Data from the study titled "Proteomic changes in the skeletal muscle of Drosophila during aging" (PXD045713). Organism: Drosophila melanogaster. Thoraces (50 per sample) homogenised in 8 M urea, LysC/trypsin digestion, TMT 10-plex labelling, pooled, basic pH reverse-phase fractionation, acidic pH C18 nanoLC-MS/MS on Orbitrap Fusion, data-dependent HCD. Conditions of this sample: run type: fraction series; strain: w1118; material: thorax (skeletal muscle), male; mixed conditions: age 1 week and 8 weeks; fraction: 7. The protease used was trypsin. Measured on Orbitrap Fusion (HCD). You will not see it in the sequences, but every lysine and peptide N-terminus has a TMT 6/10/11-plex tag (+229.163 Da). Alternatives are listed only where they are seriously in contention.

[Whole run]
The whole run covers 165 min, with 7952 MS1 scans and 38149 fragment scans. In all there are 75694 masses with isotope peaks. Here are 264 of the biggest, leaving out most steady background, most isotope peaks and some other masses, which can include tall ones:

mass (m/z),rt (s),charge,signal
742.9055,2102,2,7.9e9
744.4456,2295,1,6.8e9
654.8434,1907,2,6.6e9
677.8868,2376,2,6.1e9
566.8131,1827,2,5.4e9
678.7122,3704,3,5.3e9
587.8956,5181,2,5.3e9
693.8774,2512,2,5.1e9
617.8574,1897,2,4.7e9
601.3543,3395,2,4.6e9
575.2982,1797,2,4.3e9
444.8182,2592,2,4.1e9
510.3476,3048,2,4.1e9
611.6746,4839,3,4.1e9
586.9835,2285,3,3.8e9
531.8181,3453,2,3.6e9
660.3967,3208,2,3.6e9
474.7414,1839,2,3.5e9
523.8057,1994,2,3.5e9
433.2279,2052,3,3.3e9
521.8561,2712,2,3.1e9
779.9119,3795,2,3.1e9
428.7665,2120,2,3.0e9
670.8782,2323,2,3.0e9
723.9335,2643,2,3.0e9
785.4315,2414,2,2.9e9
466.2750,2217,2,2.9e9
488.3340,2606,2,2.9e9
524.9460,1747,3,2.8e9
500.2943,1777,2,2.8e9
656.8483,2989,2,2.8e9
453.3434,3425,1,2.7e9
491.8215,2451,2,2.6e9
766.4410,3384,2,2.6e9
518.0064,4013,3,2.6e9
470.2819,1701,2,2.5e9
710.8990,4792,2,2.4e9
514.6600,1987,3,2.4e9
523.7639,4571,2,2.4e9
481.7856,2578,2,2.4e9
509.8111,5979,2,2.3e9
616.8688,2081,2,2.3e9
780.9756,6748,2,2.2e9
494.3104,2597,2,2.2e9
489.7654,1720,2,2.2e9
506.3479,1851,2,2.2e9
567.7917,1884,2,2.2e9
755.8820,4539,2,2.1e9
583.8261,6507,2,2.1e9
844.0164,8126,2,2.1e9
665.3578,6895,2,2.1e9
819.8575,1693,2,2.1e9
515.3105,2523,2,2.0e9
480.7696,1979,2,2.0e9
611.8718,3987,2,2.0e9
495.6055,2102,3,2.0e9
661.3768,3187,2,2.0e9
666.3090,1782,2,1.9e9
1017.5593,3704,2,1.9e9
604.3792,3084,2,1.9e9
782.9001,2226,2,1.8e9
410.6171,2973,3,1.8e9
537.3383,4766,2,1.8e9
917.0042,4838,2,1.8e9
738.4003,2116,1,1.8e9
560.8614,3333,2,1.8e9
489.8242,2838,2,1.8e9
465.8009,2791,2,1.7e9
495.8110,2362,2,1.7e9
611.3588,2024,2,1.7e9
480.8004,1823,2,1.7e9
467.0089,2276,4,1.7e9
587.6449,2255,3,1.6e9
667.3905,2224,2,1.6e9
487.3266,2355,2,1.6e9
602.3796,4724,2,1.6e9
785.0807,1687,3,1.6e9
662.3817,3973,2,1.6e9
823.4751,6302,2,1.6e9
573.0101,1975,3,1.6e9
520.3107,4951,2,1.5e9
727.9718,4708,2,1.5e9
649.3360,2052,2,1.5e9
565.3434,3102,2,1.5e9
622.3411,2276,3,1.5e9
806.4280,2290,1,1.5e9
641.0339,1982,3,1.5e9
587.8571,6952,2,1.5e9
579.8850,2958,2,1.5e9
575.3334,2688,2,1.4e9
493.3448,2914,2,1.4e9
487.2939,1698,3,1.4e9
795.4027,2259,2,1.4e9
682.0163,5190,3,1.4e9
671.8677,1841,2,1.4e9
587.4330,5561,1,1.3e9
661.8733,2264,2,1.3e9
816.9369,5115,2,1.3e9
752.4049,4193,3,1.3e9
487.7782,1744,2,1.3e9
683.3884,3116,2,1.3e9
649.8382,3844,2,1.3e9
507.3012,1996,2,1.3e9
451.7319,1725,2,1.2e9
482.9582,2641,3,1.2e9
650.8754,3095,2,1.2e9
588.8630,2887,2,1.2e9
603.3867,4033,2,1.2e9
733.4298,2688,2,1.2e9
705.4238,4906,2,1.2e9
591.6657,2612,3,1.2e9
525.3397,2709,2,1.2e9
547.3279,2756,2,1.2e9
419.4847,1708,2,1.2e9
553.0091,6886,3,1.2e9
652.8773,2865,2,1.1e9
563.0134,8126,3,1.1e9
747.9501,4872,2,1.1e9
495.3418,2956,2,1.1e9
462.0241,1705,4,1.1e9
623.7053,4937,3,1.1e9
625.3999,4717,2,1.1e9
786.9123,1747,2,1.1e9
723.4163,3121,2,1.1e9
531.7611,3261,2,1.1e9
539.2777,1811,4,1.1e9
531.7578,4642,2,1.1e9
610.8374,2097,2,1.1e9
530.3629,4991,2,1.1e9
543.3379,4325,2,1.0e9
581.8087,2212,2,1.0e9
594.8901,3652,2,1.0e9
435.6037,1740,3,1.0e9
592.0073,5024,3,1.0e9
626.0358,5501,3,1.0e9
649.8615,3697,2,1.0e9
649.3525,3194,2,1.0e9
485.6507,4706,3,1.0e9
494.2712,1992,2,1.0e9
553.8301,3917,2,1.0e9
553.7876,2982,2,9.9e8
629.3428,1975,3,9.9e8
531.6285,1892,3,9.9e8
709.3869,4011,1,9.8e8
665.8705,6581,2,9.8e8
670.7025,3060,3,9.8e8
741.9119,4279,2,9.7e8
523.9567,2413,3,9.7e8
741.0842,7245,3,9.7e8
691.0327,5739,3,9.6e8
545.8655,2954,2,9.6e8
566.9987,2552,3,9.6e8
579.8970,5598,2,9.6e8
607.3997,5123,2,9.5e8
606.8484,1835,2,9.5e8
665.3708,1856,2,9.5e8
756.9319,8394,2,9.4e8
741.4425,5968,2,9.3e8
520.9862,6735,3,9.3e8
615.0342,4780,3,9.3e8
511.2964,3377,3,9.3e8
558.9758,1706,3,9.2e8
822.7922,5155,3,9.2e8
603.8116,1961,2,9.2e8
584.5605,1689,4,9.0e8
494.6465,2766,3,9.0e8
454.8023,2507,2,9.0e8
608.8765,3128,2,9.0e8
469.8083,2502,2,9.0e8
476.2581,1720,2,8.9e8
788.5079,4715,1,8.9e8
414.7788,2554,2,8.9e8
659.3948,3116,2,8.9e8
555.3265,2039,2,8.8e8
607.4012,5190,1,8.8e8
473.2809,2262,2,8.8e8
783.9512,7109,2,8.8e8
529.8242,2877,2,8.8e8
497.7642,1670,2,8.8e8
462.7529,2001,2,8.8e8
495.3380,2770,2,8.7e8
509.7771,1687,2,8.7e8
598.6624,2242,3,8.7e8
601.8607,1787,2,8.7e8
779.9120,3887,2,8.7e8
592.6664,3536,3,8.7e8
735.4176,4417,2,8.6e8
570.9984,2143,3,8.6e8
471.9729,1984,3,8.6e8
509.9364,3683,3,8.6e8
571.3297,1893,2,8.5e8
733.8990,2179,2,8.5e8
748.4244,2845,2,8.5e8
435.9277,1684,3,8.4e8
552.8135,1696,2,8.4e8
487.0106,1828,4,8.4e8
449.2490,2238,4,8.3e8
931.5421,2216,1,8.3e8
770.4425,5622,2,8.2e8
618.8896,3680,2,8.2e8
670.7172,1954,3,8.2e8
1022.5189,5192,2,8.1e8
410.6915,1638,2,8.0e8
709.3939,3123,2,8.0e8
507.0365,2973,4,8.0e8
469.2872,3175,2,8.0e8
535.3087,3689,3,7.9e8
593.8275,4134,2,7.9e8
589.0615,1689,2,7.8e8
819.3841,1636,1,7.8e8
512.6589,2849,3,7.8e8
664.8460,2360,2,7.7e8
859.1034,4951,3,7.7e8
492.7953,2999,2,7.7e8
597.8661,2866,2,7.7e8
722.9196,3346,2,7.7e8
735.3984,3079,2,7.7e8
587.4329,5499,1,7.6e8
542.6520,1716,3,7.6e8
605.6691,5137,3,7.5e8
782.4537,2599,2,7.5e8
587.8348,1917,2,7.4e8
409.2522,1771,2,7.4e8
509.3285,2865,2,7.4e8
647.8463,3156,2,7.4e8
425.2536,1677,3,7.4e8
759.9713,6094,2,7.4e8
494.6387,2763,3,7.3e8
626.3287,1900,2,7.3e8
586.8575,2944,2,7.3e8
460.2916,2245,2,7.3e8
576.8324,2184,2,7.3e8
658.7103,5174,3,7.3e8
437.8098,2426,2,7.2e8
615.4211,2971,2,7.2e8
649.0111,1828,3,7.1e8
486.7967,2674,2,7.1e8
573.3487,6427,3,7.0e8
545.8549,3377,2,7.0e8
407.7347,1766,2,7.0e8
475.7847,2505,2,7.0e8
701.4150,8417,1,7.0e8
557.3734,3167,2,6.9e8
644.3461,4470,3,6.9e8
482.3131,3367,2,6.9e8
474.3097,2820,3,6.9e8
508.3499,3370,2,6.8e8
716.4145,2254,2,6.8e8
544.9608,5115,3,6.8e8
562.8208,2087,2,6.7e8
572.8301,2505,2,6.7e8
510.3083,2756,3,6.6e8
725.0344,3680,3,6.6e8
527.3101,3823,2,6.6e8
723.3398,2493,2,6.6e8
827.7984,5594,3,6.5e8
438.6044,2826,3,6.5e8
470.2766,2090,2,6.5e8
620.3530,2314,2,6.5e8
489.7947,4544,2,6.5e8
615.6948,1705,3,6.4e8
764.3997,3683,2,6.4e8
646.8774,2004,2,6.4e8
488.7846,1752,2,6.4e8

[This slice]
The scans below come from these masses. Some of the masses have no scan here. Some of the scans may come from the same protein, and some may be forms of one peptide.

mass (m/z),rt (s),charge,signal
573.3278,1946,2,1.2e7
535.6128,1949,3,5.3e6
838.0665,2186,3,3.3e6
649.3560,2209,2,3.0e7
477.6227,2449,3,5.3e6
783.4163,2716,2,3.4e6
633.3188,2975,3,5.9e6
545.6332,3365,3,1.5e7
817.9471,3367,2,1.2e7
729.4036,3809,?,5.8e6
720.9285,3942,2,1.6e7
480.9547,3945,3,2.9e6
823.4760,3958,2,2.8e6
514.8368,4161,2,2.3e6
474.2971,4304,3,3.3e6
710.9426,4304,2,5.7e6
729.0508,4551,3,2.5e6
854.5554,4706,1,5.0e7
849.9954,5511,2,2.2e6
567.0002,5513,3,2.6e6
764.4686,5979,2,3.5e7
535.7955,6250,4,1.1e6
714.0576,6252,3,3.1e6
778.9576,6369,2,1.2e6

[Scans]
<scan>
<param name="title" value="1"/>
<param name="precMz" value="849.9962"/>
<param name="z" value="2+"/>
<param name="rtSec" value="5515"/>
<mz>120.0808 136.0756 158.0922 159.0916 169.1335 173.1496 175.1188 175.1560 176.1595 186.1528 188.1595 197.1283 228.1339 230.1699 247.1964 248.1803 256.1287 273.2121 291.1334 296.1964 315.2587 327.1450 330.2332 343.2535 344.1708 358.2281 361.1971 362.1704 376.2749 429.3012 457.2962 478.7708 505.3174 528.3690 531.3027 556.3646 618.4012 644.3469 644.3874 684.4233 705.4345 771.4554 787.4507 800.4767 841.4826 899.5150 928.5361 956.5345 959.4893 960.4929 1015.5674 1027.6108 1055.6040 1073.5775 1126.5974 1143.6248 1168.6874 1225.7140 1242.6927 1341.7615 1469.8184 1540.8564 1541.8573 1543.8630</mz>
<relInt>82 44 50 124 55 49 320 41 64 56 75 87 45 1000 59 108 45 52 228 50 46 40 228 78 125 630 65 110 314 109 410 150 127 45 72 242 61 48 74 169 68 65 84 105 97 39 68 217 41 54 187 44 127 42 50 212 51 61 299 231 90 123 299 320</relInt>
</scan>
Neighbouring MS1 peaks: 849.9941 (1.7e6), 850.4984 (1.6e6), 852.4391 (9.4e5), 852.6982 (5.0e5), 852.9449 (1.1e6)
Best match: QVVQSQGVLGLWR - high, 99%
Peak labels: y_1 at 175.1188; y_2 at 361.1971; y_4 at 531.3027; y_5 at 644.3874; y_7 at 800.4767; y_8 at 928.5361; y_9 at 1015.5674; y_10 at 1143.6248; y_11 at 1242.6927; y_12 at 1341.7615; b_1 at 358.2281; b_2 at 457.2962; b_3 at 556.3646; b_4 at 684.4233; b_5 at 771.4554; b_6 at 899.5150; b_7 at 956.5345; b_8 at 1055.6040; b_9 at 1168.6874; b_10 at 1225.7140; y_1-17 at 158.0922; y_2-17 at 344.1708; y_10-17 at 1126.5974; a_1 at 330.2332; a_2 at 429.3012; a_3 at 528.3690; a_8 at 1027.6108; p-17^2 at 841.4826; internal-VQ at 228.1339; immonium W at 159.0916; whole tag at 230.1699

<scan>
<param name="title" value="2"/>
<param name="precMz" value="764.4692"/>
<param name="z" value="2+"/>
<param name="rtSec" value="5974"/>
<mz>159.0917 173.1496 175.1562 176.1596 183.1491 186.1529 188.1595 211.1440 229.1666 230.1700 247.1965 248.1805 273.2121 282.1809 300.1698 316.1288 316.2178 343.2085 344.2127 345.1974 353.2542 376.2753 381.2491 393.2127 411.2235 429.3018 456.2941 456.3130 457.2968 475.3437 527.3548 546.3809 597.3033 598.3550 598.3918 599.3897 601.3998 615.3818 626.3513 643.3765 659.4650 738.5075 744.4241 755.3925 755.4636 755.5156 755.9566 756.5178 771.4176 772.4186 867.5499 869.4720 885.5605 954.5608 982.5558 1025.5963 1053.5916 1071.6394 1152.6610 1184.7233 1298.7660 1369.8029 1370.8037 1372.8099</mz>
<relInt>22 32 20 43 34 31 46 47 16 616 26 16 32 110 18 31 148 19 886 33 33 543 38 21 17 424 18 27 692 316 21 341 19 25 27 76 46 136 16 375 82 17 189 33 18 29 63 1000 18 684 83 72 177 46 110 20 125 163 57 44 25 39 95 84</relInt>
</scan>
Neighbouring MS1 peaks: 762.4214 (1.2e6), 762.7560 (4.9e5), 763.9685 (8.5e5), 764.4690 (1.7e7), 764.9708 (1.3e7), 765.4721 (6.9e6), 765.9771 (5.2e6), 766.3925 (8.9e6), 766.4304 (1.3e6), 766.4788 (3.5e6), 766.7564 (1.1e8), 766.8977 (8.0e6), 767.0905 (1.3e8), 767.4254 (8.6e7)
Best match: NIWEPLAVK - high, 99%
Peak labels: y_1 at 376.2753; y_2 at 475.3437; y_3 at 546.3809; y_4 at 659.4650; y_5 at 756.5178; y_6 at 885.5605; y_7 at 1071.6394; y_8 at 1184.7233; b_1 at 344.2127; b_2 at 457.2968; b_3 at 643.3765; b_4 at 772.4186; b_5 at 869.4720; b_6 at 982.5558; b_7 at 1053.5916; b_8 at 1152.6610; y_6-18 at 867.5499; b_3-17 at 626.3513; b_4-17 at 755.3925; a_1 at 316.2178; a_2 at 429.3018; a_3 at 615.3818; a_4 at 744.4241; a_6 at 954.5608; a_7 at 1025.5963; p-18^2 at 755.4636; p-17^2 at 755.9566; internal-PL-28 at 183.1491; internal-PL at 211.1440; internal-PLA at 282.1809; internal-IW at 300.1698; internal-WE at 316.1288; internal-PLAV at 381.2491; internal-EPLA at 411.2235; immonium W at 159.0917; whole tag at 230.1700

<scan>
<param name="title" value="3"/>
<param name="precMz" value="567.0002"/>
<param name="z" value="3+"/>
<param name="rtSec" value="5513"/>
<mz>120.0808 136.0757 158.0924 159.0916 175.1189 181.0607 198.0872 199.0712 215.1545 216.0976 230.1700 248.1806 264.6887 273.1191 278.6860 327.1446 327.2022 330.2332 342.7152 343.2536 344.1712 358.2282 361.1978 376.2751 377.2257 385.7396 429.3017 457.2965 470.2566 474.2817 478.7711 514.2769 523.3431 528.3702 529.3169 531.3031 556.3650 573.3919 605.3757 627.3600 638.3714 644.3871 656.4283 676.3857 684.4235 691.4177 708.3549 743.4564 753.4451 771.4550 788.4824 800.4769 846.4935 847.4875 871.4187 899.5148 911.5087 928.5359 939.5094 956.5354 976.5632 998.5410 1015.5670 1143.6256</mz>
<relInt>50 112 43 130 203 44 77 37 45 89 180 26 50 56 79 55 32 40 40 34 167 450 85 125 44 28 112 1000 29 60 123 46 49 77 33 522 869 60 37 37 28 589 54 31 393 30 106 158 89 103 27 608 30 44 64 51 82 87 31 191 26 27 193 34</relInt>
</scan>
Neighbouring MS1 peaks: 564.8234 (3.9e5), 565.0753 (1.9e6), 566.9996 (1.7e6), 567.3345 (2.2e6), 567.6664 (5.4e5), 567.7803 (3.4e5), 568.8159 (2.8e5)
Same neutral mass as scan 1, in a different charge state and at about the same time. The peaks in common include that scan's y_1, y_2, y_4, y_5, y_7, y_8, y_9 and y_10.
Best match: QVVQSQGVLGLWR - high, 99%
Peak labels: y_1 at 175.1189; y_2 at 361.1978; y_3 at 474.2817; y_4 at 531.3031; y_5 at 644.3871; y_6 at 743.4564; y_7 at 800.4769; y_8 at 928.5359; y_9 at 1015.5670; y_10 at 1143.6256; b_1 at 358.2282; b_2 at 457.2965; b_3 at 556.3650; b_4 at 684.4235; b_5 at 771.4550; b_6 at 899.5148; b_7 at 956.5354; y_1-17 at 158.0924; y_2-17 at 344.1712; y_4-17 at 514.2769; y_5-17 at 627.3600; y_8-17 at 911.5087; y_9-17 at 998.5410; b_5-18 at 753.4451; b_7-17 at 939.5094; a_1 at 330.2332; a_2 at 429.3017; a_3 at 528.3702; a_4 at 656.4283; internal-QS-18 at 198.0872; internal-QS at 216.0976; internal-SQG at 273.1191; internal-VVQ at 327.2022; immonium W at 159.0916; whole tag at 230.1700

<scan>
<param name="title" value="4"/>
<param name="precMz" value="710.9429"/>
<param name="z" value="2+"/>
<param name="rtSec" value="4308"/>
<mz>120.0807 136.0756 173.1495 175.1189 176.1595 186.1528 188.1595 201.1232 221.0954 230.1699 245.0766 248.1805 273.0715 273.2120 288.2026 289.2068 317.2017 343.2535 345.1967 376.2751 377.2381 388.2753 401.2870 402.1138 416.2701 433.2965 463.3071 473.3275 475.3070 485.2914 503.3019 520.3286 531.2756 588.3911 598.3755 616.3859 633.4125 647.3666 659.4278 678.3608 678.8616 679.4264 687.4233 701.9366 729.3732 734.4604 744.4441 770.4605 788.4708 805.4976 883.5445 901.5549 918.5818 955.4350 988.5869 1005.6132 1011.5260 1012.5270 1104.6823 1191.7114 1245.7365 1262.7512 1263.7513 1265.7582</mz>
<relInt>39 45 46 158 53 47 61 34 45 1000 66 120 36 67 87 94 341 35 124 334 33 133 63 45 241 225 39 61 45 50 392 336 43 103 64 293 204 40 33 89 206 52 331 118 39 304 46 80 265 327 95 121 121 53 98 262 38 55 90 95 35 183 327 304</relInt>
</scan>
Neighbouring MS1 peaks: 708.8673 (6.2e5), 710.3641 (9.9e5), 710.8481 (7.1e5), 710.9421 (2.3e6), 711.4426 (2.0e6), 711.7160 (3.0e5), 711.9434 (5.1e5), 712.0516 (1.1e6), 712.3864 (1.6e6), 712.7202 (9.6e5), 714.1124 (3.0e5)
Best match: SVSLATLSGK - high, 99%
Peak labels: y_1 at 376.2751; y_2 at 433.2965; y_3 at 520.3286; y_4 at 633.4125; y_5 at 734.4604; y_6 at 805.4976; y_7 at 918.5818; y_8 at 1005.6132; y_9 at 1104.6823; b_1 at 317.2017; b_2 at 416.2701; b_3 at 503.3019; b_4 at 616.3859; b_5 at 687.4233; b_6 at 788.4708; b_7 at 901.5549; b_8 at 988.5869; b_3-18 at 485.2914; b_4-18 at 598.3755; b_6-18 at 770.4605; b_7-18 at 883.5445; a_1 at 289.2068; a_2 at 388.2753; a_3 at 475.3070; a_4 at 588.3911; a_5 at 659.4278; p-18^2 at 701.9366; internal-SL at 201.1232; whole tag at 230.1699

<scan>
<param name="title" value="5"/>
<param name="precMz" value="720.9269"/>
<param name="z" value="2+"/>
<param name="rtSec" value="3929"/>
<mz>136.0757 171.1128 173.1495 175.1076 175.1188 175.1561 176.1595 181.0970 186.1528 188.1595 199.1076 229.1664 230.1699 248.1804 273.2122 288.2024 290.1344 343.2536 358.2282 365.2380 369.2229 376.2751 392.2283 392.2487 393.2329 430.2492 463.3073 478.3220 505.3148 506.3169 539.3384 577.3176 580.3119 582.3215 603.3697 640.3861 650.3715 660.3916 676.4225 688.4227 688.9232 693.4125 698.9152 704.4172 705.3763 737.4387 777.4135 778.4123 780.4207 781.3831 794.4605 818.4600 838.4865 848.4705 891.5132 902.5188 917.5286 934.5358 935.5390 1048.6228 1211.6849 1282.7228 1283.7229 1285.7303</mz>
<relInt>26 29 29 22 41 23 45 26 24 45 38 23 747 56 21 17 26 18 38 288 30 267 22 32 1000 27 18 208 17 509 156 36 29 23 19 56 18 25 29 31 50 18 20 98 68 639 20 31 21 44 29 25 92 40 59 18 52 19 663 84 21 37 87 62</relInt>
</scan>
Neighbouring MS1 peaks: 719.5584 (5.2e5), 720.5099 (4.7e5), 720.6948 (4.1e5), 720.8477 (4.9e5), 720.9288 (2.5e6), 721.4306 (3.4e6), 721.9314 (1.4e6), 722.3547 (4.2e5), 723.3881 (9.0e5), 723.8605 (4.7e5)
Best match: YIPTPTYK - high, 99%
Peak labels: y_1 at 376.2751; y_2 at 539.3384; y_3 at 640.3861; y_4 at 737.4387; y_4^2 at 369.2229; y_5 at 838.4865; y_6 at 935.5390; y_7 at 1048.6228; b_1 at 393.2329; b_2 at 506.3169; b_3 at 603.3697; b_4 at 704.4172; b_6 at 902.5188; y_6-18 at 917.5286; a_1 at 365.2380; a_2 at 478.3220; a_4 at 676.4225; internal-PT-28 at 171.1128; internal-PT-18 at 181.0970; internal-PT at 199.1076; immonium Y at 136.0757; whole tag at 230.1699

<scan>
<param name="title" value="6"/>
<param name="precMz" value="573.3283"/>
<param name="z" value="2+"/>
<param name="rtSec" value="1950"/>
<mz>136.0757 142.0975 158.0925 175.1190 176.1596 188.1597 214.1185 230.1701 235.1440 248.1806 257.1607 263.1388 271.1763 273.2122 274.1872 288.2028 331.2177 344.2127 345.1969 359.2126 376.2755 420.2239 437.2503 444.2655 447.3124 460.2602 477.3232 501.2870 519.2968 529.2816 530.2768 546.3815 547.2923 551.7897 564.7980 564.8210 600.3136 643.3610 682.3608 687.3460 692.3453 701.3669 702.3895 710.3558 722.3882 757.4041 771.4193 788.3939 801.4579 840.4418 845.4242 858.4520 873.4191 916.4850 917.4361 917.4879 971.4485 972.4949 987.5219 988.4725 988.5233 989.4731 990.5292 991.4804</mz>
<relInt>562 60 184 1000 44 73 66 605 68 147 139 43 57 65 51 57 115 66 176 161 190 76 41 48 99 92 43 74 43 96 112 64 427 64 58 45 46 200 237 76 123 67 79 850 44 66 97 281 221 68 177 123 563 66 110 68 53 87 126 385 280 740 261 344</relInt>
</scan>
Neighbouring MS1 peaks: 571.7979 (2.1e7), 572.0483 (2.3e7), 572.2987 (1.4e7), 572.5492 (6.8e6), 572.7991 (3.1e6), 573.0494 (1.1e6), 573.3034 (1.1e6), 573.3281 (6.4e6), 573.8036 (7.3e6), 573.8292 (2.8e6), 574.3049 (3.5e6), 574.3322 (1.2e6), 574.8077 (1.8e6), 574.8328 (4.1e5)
Best match: DVGAAQSLR - fairly high, 90%
Peak labels: y_1 at 175.1190; y_2 at 288.2028; y_7 at 702.3895; y_8 at 801.4579; b_1 at 345.1969; b_2 at 444.2655; b_3 at 501.2870; b_5 at 643.3610; b_6 at 771.4193; b_7 at 858.4520; y_1-17 at 158.0925; y_2-17 at 271.1763; b_7-18 at 840.4418; whole tag at 230.1701

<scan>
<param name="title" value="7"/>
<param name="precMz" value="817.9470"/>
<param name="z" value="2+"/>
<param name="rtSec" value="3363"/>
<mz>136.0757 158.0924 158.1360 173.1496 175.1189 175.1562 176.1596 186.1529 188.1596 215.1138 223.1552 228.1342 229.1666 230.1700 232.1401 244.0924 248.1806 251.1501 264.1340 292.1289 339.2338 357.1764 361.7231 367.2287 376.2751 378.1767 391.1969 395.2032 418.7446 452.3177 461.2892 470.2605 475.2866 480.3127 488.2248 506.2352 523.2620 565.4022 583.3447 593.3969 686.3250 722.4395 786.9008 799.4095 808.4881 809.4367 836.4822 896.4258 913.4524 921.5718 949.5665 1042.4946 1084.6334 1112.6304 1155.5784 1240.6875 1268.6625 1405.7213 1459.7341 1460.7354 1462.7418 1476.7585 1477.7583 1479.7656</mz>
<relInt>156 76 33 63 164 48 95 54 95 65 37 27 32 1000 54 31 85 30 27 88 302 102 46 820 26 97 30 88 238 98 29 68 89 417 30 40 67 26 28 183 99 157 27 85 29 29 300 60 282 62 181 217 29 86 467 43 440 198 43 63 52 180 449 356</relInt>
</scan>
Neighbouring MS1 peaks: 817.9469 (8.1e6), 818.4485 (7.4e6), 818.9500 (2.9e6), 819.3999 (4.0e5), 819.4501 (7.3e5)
Best match: HIIENLYQYGR - high, 99%
Peak labels: y_1 at 175.1189; y_2 at 232.1401; y_3 at 395.2032; y_4 at 523.2620; y_5 at 686.3250; y_6 at 799.4095; y_7 at 913.4524; y_8 at 1042.4946; y_9 at 1155.5784; y_10 at 1268.6625; b_1 at 367.2287; b_2 at 480.3127; b_3 at 593.3969; b_4 at 722.4395; b_5 at 836.4822; b_5^2 at 418.7446; b_6 at 949.5665; b_6^2 at 475.2866; b_7 at 1112.6304; b_8 at 1240.6875; y_1-17 at 158.0924; y_2-17 at 215.1138; y_3-17 at 378.1767; y_4-17 at 506.2352; y_7-17 at 896.4258; a_1 at 339.2338; a_2 at 452.3177; a_3 at 565.4022; a_5 at 808.4881; a_6 at 921.5718; a_7 at 1084.6334; p-17^2 at 809.4367; internal-NL at 228.1342; internal-EN at 244.0924; internal-YQ-28 at 264.1340; internal-YQ at 292.1289; internal-IEN at 357.1764; internal-NLY at 391.1969; internal-IIEN at 470.2605; immonium Y at 136.0757; whole tag at 230.1700

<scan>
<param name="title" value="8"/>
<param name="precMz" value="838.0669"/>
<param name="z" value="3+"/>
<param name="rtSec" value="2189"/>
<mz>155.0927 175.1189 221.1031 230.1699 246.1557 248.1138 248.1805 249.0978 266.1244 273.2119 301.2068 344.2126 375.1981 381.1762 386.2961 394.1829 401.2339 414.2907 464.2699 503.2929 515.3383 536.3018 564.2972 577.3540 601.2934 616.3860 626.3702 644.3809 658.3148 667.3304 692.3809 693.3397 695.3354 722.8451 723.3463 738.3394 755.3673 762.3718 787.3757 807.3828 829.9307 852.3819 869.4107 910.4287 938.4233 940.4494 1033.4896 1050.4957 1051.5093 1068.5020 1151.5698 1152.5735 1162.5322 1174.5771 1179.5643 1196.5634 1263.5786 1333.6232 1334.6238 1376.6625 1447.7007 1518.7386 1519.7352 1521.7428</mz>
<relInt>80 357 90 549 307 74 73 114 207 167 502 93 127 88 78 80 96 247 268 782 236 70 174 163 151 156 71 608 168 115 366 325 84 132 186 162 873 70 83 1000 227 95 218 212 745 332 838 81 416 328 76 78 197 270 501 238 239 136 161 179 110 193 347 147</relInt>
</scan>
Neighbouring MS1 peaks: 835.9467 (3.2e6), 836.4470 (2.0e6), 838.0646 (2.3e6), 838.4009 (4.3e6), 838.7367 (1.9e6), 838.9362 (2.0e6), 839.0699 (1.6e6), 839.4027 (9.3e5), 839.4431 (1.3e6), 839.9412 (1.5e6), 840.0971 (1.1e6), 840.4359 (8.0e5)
Best match: NGYENMLQHQQANPGPEEAR - high, 99%
Peak labels: y_1 at 175.1189; y_2 at 246.1557; y_3 at 375.1981; y_5 at 601.2934; y_6 at 658.3148; y_7 at 755.3673; y_8 at 869.4107; y_9 at 940.4494; y_10 at 1068.5020; y_11 at 1196.5634; y_12 at 1333.6232; y_16^2 at 910.4287; b_1 at 344.2126; b_2 at 401.2339; b_3 at 564.2972; b_4 at 693.3397; b_5 at 807.3828; b_6 at 938.4233; b_7 at 1051.5093; b_8 at 1179.5643; b_10^2 at 722.8451; y_7-17 at 738.3394; y_8-17 at 852.3819; y_10-18 at 1050.4957; b_7-18 at 1033.4896; b_8-17 at 1162.5322; a_3 at 536.3018; a_8 at 1151.5698; internal-QH at 266.1244; internal-PGPE at 381.1762; internal-QHQ at 394.1829; whole tag at 230.1699; b_10^2 iso1 at 723.3463; a_8 iso1 at 1152.5735; y_12 iso1 at 1334.6238

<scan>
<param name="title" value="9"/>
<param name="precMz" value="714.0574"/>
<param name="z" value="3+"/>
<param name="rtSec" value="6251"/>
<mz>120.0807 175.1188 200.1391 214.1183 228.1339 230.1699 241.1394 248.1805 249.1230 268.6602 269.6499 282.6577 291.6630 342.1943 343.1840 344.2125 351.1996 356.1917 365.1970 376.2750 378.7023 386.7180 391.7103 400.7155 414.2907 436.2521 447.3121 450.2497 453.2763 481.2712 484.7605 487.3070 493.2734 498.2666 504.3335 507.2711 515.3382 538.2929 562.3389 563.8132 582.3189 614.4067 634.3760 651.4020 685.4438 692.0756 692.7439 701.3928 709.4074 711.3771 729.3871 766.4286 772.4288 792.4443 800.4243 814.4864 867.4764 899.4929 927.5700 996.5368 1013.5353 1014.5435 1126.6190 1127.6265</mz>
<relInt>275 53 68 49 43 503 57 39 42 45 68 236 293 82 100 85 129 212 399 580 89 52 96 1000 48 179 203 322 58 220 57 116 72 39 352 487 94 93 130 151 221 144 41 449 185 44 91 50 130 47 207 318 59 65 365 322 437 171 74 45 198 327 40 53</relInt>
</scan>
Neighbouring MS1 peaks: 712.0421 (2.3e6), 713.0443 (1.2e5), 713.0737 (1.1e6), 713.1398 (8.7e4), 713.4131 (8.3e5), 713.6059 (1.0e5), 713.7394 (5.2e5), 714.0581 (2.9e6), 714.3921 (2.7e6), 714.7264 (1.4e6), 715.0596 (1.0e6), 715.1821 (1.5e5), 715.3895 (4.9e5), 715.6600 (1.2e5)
Best match: NHTFAVNLFTDFQK - high, 99%
Peak labels: y_1 at 376.2750; y_2 at 504.3335; y_3 at 651.4020; y_4 at 766.4286; y_5 at 867.4764; y_6 at 1014.5435; y_7 at 1127.6265; b_1 at 344.2125; b_2 at 481.2712; b_2^2 at 241.1394; b_3 at 582.3189; b_3^2 at 291.6630; b_4 at 729.3871; b_4^2 at 365.1970; b_5 at 800.4243; b_5^2 at 400.7155; b_6 at 899.4929; b_6^2 at 450.2497; b_7 at 1013.5353; b_7^2 at 507.2711; b_8 at 1126.6190; b_8^2 at 563.8132; y_2-17 at 487.3070; y_3-17 at 634.3760; y_6-18 at 996.5368; b_3-18^2 at 282.6577; b_4-18 at 711.3771; b_4-18^2 at 356.1917; b_5-18^2 at 391.7103; b_7-18^2 at 498.2666; a_2 at 453.2763; a_4 at 701.3928; a_5 at 772.4288; internal-NL-28 at 200.1391; internal-VN at 214.1183; internal-NL at 228.1339; internal-TF at 249.1230; immonium F at 120.0807; whole tag at 230.1699

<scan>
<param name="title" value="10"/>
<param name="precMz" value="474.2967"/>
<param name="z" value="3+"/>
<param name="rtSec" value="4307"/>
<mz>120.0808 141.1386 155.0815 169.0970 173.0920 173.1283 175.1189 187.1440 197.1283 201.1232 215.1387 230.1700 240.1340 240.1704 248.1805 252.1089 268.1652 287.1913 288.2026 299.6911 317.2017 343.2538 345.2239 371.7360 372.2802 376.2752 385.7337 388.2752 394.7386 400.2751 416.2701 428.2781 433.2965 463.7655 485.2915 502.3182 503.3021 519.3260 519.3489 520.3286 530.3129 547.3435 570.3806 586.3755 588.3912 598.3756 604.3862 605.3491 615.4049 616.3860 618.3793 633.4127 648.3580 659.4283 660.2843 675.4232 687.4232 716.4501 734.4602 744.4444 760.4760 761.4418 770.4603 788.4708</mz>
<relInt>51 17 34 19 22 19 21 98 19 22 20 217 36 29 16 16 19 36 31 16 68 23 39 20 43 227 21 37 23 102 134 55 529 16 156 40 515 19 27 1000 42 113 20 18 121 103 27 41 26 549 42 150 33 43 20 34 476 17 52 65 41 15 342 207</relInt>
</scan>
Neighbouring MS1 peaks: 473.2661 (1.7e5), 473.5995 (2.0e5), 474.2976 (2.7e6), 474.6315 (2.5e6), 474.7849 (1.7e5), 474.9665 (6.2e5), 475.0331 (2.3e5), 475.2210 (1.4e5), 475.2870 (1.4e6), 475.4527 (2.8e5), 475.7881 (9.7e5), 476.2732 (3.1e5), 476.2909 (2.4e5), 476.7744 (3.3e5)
Same neutral mass as scan 4, in a different charge state and at about the same time. Recurring here: scan 4's b_4, b_5, b_6, y_1, y_2, y_3, y_4 and y_5.
Best match: SVSLATLSGK - high, 99%
Peak labels: y_1 at 376.2752; y_2 at 433.2965; y_3 at 520.3286; y_4 at 633.4127; y_5 at 734.4602; b_1 at 317.2017; b_2 at 416.2701; b_3 at 503.3021; b_4 at 616.3860; b_5 at 687.4232; b_6 at 788.4708; y_3-18 at 502.3182; y_4-18 at 615.4049; y_5-18 at 716.4501; y_6-17^2 at 394.7386; b_3-18 at 485.2915; b_4-18 at 598.3756; b_6-18 at 770.4603; a_2 at 388.2752; a_4 at 588.3912; a_5 at 659.4283; a_6 at 760.4760; internal-AT-18 at 155.0815; internal-AT at 173.0920; internal-SL-28 at 173.1283; internal-TL-28 at 187.1440; internal-TL-18 at 197.1283; internal-SL at 201.1232; internal-TL at 215.1387; whole tag at 230.1700

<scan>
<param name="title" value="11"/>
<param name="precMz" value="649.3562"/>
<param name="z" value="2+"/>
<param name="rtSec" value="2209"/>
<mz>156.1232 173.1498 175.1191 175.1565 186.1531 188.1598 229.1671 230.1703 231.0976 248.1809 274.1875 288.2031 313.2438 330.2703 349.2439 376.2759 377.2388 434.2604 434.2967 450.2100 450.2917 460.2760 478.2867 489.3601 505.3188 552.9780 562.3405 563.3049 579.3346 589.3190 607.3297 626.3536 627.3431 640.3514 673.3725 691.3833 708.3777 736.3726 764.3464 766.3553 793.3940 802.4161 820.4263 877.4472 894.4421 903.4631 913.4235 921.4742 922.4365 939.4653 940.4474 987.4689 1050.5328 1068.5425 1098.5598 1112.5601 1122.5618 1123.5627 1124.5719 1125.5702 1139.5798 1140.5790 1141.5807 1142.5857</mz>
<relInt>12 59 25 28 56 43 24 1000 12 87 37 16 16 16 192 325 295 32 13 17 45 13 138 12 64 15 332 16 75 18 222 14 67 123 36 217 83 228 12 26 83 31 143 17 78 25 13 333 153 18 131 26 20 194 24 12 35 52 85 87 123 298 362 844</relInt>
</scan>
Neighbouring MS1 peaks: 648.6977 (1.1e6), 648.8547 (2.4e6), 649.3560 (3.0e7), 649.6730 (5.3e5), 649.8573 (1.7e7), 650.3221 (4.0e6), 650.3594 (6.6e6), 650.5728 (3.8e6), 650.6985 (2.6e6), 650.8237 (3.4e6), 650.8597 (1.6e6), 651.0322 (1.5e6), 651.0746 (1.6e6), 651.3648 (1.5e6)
Best match: FTEEGEK - high, 99%
Peak labels: y_1 at 376.2759; y_2 at 505.3188; y_3 at 562.3405; y_4 at 691.3833; y_5 at 820.4263; y_6 at 921.4742; b_1 at 377.2388; b_2 at 478.2867; b_3 at 607.3297; b_4 at 736.3726; b_5 at 793.3940; b_6 at 922.4365; y_4-18 at 673.3725; y_5-18 at 802.4161; y_6-18 at 903.4631; b_2-18 at 460.2760; b_3-18 at 589.3190; a_1 at 349.2439; a_2 at 450.2917; a_3 at 579.3346; a_4 at 708.3777; a_6 at 894.4421; p-18^2 at 640.3514; internal-TE at 231.0976; whole tag at 230.1703

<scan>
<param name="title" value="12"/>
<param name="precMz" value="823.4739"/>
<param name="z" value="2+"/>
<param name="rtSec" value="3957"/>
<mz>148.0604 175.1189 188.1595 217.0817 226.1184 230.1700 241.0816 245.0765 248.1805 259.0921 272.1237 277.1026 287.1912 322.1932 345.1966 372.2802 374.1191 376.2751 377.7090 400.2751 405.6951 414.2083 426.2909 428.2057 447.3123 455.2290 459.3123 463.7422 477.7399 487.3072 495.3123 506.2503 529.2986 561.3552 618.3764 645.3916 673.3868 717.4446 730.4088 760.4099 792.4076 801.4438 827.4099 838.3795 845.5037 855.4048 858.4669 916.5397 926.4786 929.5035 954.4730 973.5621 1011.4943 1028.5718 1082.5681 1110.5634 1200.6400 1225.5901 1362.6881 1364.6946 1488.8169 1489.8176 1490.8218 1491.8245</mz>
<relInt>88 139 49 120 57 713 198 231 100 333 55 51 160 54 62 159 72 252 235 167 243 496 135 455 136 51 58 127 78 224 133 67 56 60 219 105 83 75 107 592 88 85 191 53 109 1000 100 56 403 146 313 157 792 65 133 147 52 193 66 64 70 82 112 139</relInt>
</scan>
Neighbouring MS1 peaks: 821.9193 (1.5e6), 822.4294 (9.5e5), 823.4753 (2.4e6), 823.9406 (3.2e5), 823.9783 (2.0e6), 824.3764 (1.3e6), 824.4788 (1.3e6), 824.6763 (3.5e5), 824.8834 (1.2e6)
Best match: GLSWGAGAVGNAK - high, 99%
Peak labels: y_1 at 376.2751; y_2 at 447.3123; y_3 at 561.3552; y_4 at 618.3764; y_5 at 717.4446; y_7 at 845.5037; y_8 at 916.5397; y_9 at 973.5621; b_1 at 287.1912; b_2 at 400.2751; b_3 at 487.3072; b_4 at 673.3868; b_5 at 730.4088; b_6 at 801.4438; b_7 at 858.4669; b_8 at 929.5035; b_9 at 1028.5718; a_2 at 372.2802; a_3 at 459.3123; a_4 at 645.3916; whole tag at 230.1700

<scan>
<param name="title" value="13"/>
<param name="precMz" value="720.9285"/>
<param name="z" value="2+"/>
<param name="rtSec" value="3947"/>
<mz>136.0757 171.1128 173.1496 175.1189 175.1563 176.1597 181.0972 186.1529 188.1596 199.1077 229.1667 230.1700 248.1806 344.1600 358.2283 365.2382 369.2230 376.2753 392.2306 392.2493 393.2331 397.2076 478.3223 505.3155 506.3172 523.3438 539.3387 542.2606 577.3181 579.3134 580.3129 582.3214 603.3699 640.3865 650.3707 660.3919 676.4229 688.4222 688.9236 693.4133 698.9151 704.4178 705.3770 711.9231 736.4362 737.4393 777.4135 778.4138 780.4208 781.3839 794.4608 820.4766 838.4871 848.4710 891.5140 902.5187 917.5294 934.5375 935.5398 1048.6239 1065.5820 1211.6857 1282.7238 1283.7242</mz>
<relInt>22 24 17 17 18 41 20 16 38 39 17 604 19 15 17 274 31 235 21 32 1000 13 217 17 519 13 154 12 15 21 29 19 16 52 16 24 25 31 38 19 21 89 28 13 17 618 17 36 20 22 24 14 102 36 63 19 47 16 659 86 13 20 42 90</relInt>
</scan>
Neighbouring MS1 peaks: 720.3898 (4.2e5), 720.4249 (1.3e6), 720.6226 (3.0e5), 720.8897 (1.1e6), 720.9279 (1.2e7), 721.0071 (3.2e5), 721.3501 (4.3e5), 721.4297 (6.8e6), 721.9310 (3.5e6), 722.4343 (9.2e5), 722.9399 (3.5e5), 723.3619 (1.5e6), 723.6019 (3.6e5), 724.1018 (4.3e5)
Same precursor as scan 5 and at about the same time. The peaks in common include that scan's y_1, y_2, y_3, y_4, y_4^2, y_5, y_6 and y_7.
Best match: YIPTPTYK - high, 99%
Peak labels: y_1 at 376.2753; y_2 at 539.3387; y_3 at 640.3865; y_4 at 737.4393; y_4^2 at 369.2230; y_5 at 838.4871; y_6 at 935.5398; y_7 at 1048.6239; b_1 at 393.2331; b_2 at 506.3172; b_3 at 603.3699; b_4 at 704.4178; b_6 at 902.5187; b_7 at 1065.5820; y_5-18 at 820.4766; y_6-18 at 917.5294; a_1 at 365.2382; a_2 at 478.3223; a_4 at 676.4229; p-18^2 at 711.9231; internal-PT-28 at 171.1128; internal-PT-18 at 181.0972; internal-PT at 199.1077; internal-PTPT at 397.2076; immonium Y at 136.0757; whole tag at 230.1700

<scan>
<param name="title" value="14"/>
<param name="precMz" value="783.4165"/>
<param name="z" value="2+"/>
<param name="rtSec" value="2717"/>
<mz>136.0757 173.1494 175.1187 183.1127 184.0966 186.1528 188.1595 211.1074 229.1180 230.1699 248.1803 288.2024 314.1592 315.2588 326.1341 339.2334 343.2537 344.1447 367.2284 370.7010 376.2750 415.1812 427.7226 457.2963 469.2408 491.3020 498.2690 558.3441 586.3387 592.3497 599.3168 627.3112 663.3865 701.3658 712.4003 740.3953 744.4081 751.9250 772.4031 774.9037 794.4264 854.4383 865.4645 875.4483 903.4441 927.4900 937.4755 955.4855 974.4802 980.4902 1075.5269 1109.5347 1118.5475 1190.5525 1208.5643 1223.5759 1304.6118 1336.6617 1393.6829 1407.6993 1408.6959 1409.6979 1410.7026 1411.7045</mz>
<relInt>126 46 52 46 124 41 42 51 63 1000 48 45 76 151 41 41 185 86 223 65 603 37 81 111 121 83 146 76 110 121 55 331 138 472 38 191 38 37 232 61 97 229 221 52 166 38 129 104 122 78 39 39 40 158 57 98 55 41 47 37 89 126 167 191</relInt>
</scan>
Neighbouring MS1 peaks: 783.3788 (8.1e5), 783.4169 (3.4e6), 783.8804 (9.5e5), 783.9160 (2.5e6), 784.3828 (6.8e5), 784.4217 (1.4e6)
Best match: LDQDNDM(+15.99)LK - fairly high, 90%
Peak labels: y_1 at 376.2750; y_5 at 865.4645; y_6 at 980.4902; y_8 at 1223.5759; b_1 at 343.2537; b_3 at 586.3387; b_4 at 701.3658; b_8 at 1190.5525; a_1 at 315.2588; a_3 at 558.3441; p-17^2 at 774.9037; whole tag at 230.1699

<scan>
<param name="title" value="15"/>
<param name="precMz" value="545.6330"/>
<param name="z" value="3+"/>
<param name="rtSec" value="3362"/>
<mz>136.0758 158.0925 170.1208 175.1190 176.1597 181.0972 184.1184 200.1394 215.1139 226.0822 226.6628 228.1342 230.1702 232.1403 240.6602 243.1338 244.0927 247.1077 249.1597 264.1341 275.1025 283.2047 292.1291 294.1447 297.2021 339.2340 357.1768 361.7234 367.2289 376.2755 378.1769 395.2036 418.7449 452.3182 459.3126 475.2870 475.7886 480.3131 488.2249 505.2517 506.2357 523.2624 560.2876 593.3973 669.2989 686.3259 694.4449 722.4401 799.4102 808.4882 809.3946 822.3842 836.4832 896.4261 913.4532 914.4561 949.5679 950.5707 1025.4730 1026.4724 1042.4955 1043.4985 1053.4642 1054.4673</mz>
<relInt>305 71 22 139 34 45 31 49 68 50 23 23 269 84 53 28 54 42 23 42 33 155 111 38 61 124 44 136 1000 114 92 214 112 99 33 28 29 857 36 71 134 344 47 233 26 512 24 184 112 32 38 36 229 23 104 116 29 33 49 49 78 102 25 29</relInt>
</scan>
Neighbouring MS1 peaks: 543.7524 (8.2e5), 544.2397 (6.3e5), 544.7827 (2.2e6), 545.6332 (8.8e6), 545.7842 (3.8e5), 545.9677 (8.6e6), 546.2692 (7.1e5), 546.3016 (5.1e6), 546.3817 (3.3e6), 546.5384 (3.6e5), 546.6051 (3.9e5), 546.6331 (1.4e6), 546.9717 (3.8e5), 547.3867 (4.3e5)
The same neutral mass as scan 7, in a different charge state and at about the same time. The peaks in common include scan 7's y_1, y_2, y_3, y_4, y_5, y_6, y_7 and y_8.
Best match: HIIENLYQYGR - high, 99%
Peak labels: y_1 at 175.1190; y_2 at 232.1403; y_3 at 395.2036; y_4 at 523.2624; y_5 at 686.3259; y_6 at 799.4102; y_7 at 913.4532; y_8 at 1042.4955; b_1 at 367.2289; b_1^2 at 184.1184; b_2 at 480.3131; b_2^2 at 240.6602; b_3 at 593.3973; b_3^2 at 297.2021; b_4 at 722.4401; b_4^2 at 361.7234; b_5 at 836.4832; b_5^2 at 418.7449; b_6 at 949.5679; b_6^2 at 475.2870; y_1-17 at 158.0925; y_2-17 at 215.1139; y_3-17 at 378.1769; y_4-18 at 505.2517; y_4-17 at 506.2357; y_5-17 at 669.2989; y_7-17 at 896.4261; y_8-17 at 1025.4730; a_1 at 339.2340; a_2 at 452.3182; a_4 at 694.4449; a_5 at 808.4882; internal-NL-28 at 200.1394; internal-EN-18 at 226.0822; internal-NL at 228.1342; internal-IE at 243.1338; internal-EN at 244.0927; internal-YQ-28 at 264.1341; internal-YQ at 292.1291; internal-IEN at 357.1768; immonium Y at 136.0758; whole tag at 230.1702; b_6^2 iso1 at 475.7886; y_7 iso1 at 914.4561; b_6 iso1 at 950.5707; y_8-17 iso1 at 1026.4724; y_8 iso1 at 1043.4985

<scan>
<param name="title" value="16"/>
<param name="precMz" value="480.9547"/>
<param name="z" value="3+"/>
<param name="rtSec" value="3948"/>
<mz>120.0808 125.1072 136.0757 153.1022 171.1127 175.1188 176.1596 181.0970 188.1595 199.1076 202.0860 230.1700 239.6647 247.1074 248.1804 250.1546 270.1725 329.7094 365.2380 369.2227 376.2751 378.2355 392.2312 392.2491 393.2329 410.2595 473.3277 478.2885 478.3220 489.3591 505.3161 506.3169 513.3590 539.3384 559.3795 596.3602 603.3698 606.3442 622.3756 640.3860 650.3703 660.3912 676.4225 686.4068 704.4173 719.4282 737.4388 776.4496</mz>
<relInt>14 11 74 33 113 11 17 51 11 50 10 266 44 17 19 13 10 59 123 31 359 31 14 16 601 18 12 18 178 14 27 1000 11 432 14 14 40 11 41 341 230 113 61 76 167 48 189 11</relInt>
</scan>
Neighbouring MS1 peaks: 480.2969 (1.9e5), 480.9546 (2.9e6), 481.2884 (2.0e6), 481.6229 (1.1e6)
Same neutral mass as scan 13, at another charge and at about the same time. Shared peaks include that scan's b_2, b_3, b_4, y_1, y_2, y_3, y_4 and y_4^2.
Best match: YIPTPTYK - high, 99%
Peak labels: y_1 at 376.2751; y_2 at 539.3384; y_2^2 at 270.1725; y_3 at 640.3860; y_4 at 737.4388; y_4^2 at 369.2227; b_1 at 393.2329; b_2 at 506.3169; b_3 at 603.3698; b_4 at 704.4173; y_3-18 at 622.3756; y_4-18 at 719.4282; b_4-18 at 686.4068; a_1 at 365.2380; a_2 at 478.3220; a_4 at 676.4225; internal-PT-28 at 171.1127; internal-PT-18 at 181.0970; internal-PT at 199.1076; immonium Y at 136.0757; whole tag at 230.1700

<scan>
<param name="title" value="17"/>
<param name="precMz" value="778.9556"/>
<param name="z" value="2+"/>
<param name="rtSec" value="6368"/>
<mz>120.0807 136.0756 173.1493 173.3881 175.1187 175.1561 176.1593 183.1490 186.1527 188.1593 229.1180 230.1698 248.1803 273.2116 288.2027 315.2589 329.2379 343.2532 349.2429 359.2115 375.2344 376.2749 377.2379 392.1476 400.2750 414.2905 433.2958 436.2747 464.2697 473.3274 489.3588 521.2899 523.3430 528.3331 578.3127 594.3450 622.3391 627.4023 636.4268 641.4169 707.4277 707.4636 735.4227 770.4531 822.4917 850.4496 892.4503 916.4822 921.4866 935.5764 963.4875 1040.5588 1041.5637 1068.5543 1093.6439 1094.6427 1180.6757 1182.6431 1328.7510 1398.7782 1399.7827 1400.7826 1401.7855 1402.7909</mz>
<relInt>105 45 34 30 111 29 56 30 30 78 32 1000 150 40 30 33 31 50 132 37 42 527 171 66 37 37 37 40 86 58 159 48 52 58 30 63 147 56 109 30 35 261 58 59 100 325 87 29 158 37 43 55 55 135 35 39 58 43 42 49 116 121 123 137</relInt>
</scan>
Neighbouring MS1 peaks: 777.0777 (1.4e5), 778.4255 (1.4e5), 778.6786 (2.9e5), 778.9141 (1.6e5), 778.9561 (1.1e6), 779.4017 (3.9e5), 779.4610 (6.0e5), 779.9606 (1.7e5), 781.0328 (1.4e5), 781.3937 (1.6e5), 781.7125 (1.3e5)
Best match: FSGTIDAFIK - high, 99%
Peak labels: y_1 at 376.2749; y_2 at 489.3588; y_3 at 636.4268; y_4 at 707.4636; y_5 at 822.4917; y_6 at 935.5764; y_8 at 1093.6439; y_9 at 1180.6757; b_1 at 377.2379; b_2 at 464.2697; b_3 at 521.2899; b_4 at 622.3391; b_5 at 735.4227; b_6 at 850.4496; b_7 at 921.4866; b_8 at 1068.5543; a_1 at 349.2429; a_2 at 436.2747; a_4 at 594.3450; a_5 at 707.4277; a_8 at 1040.5588; internal-ID at 229.1180; immonium F at 120.0807; whole tag at 230.1698; a_8 iso1 at 1041.5637; y_8 iso1 at 1094.6427

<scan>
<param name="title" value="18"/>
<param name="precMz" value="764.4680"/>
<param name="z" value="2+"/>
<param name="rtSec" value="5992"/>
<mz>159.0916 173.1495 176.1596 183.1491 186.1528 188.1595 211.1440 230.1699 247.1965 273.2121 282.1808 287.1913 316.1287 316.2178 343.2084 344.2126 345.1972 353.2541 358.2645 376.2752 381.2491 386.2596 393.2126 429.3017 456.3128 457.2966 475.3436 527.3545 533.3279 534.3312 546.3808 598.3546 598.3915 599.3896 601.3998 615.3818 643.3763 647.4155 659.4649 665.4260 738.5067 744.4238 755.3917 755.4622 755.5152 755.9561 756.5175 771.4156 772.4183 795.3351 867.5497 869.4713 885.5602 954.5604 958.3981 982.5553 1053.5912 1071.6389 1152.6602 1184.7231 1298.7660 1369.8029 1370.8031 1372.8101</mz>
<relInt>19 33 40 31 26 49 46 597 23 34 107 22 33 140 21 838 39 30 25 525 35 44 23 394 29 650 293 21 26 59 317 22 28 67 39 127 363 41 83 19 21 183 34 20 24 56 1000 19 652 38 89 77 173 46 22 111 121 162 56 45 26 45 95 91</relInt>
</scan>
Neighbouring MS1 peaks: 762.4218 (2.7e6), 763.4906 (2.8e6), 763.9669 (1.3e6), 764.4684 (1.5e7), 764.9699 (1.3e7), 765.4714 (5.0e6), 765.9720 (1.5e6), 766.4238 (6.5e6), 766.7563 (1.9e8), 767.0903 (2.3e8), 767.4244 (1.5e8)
Same precursor as scan 2 and at about the same time. The peaks in common include that scan's y_1, y_2, y_3, y_4, y_5, y_6, y_7 and y_8.
Best match: NIWEPLAVK - high, 99%
Peak labels: y_1 at 376.2752; y_2 at 475.3436; y_3 at 546.3808; y_4 at 659.4649; y_5 at 756.5175; y_6 at 885.5602; y_7 at 1071.6389; y_8 at 1184.7231; b_1 at 344.2126; b_2 at 457.2966; b_3 at 643.3763; b_4 at 772.4183; b_5 at 869.4713; b_6 at 982.5553; b_7 at 1053.5912; b_8 at 1152.6602; y_1-18 at 358.2645; y_6-18 at 867.5497; b_4-17 at 755.3917; a_1 at 316.2178; a_2 at 429.3017; a_3 at 615.3818; a_4 at 744.4238; a_6 at 954.5604; p-18^2 at 755.4622; p-17^2 at 755.9561; internal-PL-28 at 183.1491; internal-PL at 211.1440; internal-PLA at 282.1808; internal-WE at 316.1287; internal-PLAV at 381.2491; immonium W at 159.0916; whole tag at 230.1699

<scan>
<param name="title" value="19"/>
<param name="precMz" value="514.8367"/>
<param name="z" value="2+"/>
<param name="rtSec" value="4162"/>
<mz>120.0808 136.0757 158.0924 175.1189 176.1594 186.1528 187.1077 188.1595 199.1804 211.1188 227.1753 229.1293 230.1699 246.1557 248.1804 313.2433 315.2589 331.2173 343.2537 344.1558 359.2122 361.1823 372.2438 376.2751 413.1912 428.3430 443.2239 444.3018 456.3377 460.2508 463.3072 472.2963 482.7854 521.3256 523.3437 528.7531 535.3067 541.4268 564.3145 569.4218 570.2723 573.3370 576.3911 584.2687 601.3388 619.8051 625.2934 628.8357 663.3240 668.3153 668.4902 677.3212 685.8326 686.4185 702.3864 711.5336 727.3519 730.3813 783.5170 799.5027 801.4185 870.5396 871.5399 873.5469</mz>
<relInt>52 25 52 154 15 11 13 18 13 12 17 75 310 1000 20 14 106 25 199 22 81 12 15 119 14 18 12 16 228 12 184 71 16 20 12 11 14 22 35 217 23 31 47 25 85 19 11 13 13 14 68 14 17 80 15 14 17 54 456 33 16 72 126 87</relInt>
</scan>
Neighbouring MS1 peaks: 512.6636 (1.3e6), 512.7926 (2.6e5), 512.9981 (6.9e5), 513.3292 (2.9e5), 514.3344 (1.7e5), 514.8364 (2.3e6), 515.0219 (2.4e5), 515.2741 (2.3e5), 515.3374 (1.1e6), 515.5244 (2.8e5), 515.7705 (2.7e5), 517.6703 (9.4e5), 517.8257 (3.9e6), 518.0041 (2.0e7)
Best match: ILIVDAR - high, 99%
Peak labels: y_1 at 175.1189; y_2 at 246.1557; y_3 at 361.1823; y_4 at 460.2508; y_5 at 573.3370; y_6 at 686.4185; b_1 at 343.2537; b_2 at 456.3377; b_3 at 569.4218; b_4 at 668.4902; b_5 at 783.5170; y_1-17 at 158.0924; y_2-17 at 229.1293; y_3-17 at 344.1558; y_4-17 at 443.2239; a_1 at 315.2589; a_2 at 428.3430; a_3 at 541.4268; internal-LI-28 at 199.1804; internal-LI at 227.1753; whole tag at 230.1699

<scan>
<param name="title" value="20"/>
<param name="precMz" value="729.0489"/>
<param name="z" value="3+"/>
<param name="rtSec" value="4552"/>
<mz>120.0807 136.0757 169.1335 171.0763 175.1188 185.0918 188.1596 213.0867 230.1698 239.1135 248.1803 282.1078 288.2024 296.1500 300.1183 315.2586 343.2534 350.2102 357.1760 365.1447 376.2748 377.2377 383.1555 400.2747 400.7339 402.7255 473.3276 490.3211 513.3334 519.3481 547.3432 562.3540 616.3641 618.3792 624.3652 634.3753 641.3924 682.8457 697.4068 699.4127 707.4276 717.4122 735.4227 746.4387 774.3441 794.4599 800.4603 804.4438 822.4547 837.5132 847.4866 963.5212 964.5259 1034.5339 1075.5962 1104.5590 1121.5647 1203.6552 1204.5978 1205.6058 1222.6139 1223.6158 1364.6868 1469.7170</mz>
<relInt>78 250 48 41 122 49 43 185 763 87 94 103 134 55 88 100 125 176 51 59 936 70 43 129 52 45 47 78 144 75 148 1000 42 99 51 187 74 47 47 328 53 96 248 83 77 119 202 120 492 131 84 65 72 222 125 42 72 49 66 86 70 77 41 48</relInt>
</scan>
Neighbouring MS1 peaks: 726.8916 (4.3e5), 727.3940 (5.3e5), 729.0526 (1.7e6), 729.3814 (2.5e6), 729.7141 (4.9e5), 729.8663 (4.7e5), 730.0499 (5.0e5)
Best match: LGFSTSPDSTYTHWK - high, 99%
Peak labels: y_1 at 376.2748; y_2 at 562.3540; y_3 at 699.4127; y_3^2 at 350.2102; y_4 at 800.4603; y_4^2 at 400.7339; y_5 at 963.5212; b_1 at 343.2534; b_2 at 400.2747; b_3 at 547.3432; b_4 at 634.3753; b_5 at 735.4227; b_6 at 822.4547; b_8 at 1034.5339; b_9 at 1121.5647; b_10 at 1222.6139; b_4-18 at 616.3641; b_5-18 at 717.4122; b_6-18 at 804.4438; b_10-18 at 1204.5978; a_1 at 315.2586; a_3 at 519.3481; a_5 at 707.4276; a_6 at 794.4599; internal-SP at 185.0918; internal-PD at 213.0867; internal-TH at 239.1135; internal-SPD-18 at 282.1078; internal-SPD at 300.1183; immonium F at 120.0807; immonium Y at 136.0757; whole tag at 230.1698; y_5 iso1 at 964.5259; b_10-18 iso1 at 1205.6058; b_10 iso1 at 1223.6158

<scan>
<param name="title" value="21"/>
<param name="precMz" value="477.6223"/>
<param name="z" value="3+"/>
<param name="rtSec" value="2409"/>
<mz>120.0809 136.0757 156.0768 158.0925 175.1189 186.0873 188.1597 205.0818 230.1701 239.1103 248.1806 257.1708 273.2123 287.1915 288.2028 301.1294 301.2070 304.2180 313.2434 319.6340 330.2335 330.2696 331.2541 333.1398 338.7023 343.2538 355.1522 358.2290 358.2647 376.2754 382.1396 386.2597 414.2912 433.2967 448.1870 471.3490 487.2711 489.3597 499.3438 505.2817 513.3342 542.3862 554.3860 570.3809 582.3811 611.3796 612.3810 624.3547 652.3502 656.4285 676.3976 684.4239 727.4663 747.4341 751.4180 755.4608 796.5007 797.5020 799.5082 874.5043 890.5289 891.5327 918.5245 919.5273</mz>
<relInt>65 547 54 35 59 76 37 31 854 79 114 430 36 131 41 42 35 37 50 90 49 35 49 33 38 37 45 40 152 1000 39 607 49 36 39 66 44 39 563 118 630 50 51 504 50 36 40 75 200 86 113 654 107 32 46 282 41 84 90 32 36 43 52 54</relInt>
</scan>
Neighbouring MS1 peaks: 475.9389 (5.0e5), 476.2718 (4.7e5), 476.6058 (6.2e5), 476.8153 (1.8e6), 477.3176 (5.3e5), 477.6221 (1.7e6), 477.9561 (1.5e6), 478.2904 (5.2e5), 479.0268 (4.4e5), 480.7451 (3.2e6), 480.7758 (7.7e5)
Best match: GVLANAYHK - high, 99%
Peak labels: y_1 at 376.2754; y_2 at 513.3342; y_2^2 at 257.1708; y_3 at 676.3976; y_3^2 at 338.7023; y_4 at 747.4341; b_1 at 287.1915; b_2 at 386.2597; b_3 at 499.3438; b_4 at 570.3809; b_5 at 684.4239; b_6 at 755.4608; b_7 at 918.5245; a_2 at 358.2647; a_3 at 471.3490; a_4 at 542.3862; a_5 at 656.4285; a_6 at 727.4663; a_7 at 890.5289; internal-AN-28 at 158.0925; internal-AN at 186.0873; internal-YH at 301.1294; immonium Y at 136.0757; whole tag at 230.1701; b_7 iso1 at 919.5273

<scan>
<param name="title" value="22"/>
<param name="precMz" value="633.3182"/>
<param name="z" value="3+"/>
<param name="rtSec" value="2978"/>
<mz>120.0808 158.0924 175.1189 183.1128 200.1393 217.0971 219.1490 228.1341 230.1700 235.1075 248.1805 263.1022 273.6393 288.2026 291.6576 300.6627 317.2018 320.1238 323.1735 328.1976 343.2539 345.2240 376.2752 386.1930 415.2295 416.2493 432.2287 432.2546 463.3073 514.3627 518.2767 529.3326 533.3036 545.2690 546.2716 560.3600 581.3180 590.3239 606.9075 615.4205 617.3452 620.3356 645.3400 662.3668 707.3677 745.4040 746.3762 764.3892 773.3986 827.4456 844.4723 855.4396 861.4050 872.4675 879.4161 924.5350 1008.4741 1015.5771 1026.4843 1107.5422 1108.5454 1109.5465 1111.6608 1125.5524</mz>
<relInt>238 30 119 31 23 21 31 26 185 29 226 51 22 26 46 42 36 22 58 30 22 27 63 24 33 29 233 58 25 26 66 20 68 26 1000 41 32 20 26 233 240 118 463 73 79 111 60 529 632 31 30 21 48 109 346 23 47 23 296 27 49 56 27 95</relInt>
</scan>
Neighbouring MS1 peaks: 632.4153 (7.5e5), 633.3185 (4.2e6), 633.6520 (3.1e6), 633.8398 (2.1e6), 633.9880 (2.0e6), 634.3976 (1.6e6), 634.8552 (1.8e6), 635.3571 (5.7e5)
Best match: SDNVQVFDGSSTSGLR - high, 99%
Peak labels: y_1 at 175.1189; y_2 at 288.2026; y_3 at 345.2240; y_4 at 432.2546; y_5 at 533.3036; y_6 at 620.3356; y_7 at 707.3677; y_8 at 764.3892; y_9 at 879.4161; y_10 at 1026.4843; y_11 at 1125.5524; b_1 at 317.2018; b_2 at 432.2287; b_3 at 546.2716; b_4 at 645.3400; b_5 at 773.3986; b_6 at 872.4675; y_1-17 at 158.0924; y_3-17 at 328.1976; y_4-17 at 415.2295; y_8-18 at 746.3762; y_9-18 at 861.4050; y_10-18 at 1008.4741; y_11-18 at 1107.5422; b_6-17 at 855.4396; a_3 at 518.2767; a_4 at 617.3452; a_5 at 745.4040; a_6 at 844.4723; internal-VQ-28 at 200.1393; internal-VQ at 228.1341; internal-FD-28 at 235.1075; internal-FD at 263.1022; internal-FDG at 320.1238; immonium F at 120.0808; whole tag at 230.1700

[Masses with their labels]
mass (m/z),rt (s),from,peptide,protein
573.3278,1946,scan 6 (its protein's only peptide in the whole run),DVGAAQSLR,Ccm3 (rests on one peptide)
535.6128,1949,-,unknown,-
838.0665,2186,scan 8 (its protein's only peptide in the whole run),NGYENMLQHQQANPGPEEAR,bigmax (rests on one peptide)
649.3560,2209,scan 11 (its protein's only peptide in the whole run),FTEEGEK,mRpL24 (rests on one peptide)
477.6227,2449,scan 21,GVLANAYHK,shop
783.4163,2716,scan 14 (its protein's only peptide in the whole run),LDQDNDM(+15.99)LK,Grasp65 (rests on one peptide)
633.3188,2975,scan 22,SDNVQVFDGSSTSGLR,uif
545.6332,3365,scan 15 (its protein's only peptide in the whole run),HIIENLYQYGR,FGGY carbohydrate kinase domain-containing protein (Q9VZJ8) (rests on one peptide)
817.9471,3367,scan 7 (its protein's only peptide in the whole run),HIIENLYQYGR,FGGY carbohydrate kinase domain-containing protein (Q9VZJ8) (rests on one peptide)
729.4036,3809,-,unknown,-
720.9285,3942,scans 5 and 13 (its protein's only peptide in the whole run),YIPTPTYK,Cyp12c1 (rests on one peptide)
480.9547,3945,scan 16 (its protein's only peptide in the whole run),YIPTPTYK,Cyp12c1 (rests on one peptide)
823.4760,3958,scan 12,GLSWGAGAVGNAK,shop
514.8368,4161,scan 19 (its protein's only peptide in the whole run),ILIVDAR,Lateral signaling target protein 2 homolog (Q7YU03) (rests on one peptide)
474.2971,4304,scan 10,SVSLATLSGK,uif
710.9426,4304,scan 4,SVSLATLSGK,uif
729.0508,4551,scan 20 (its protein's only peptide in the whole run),LGFSTSPDSTYTHWK,Art1 (rests on one peptide)
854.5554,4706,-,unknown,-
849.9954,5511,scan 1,QVVQSQGVLGLWR,Shawn
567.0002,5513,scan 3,QVVQSQGVLGLWR,Shawn
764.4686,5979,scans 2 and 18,NIWEPLAVK,CCT3
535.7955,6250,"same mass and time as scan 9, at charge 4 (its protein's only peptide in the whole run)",NHTFAVNLFTDFQK,eIF3b (rests on one peptide)
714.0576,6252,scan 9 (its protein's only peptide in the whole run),NHTFAVNLFTDFQK,eIF3b (rests on one peptide)
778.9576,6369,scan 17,FSGTIDAFIK,Shawn

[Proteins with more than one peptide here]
- Scans 1, 3 and 17: 2 peptides of Solute carrier family 25 protein Shawn (Shawn, Q9VWG0). These scans cover residues 109-118 and 225-237 of its 387 residues.
- Scans 4, 10 and 22: 2 peptides of Uninflatable, isoform C (uif, E1JHA6). These scans cover residues 276-285 and 490-505 of its 3589 residues.
- Scans 12 and 21: 2 peptides of Sulfite oxidase, mitochondrial (shop, Q9VWP4). These scans cover residues 303-315 and 559-567 of its 573 residues.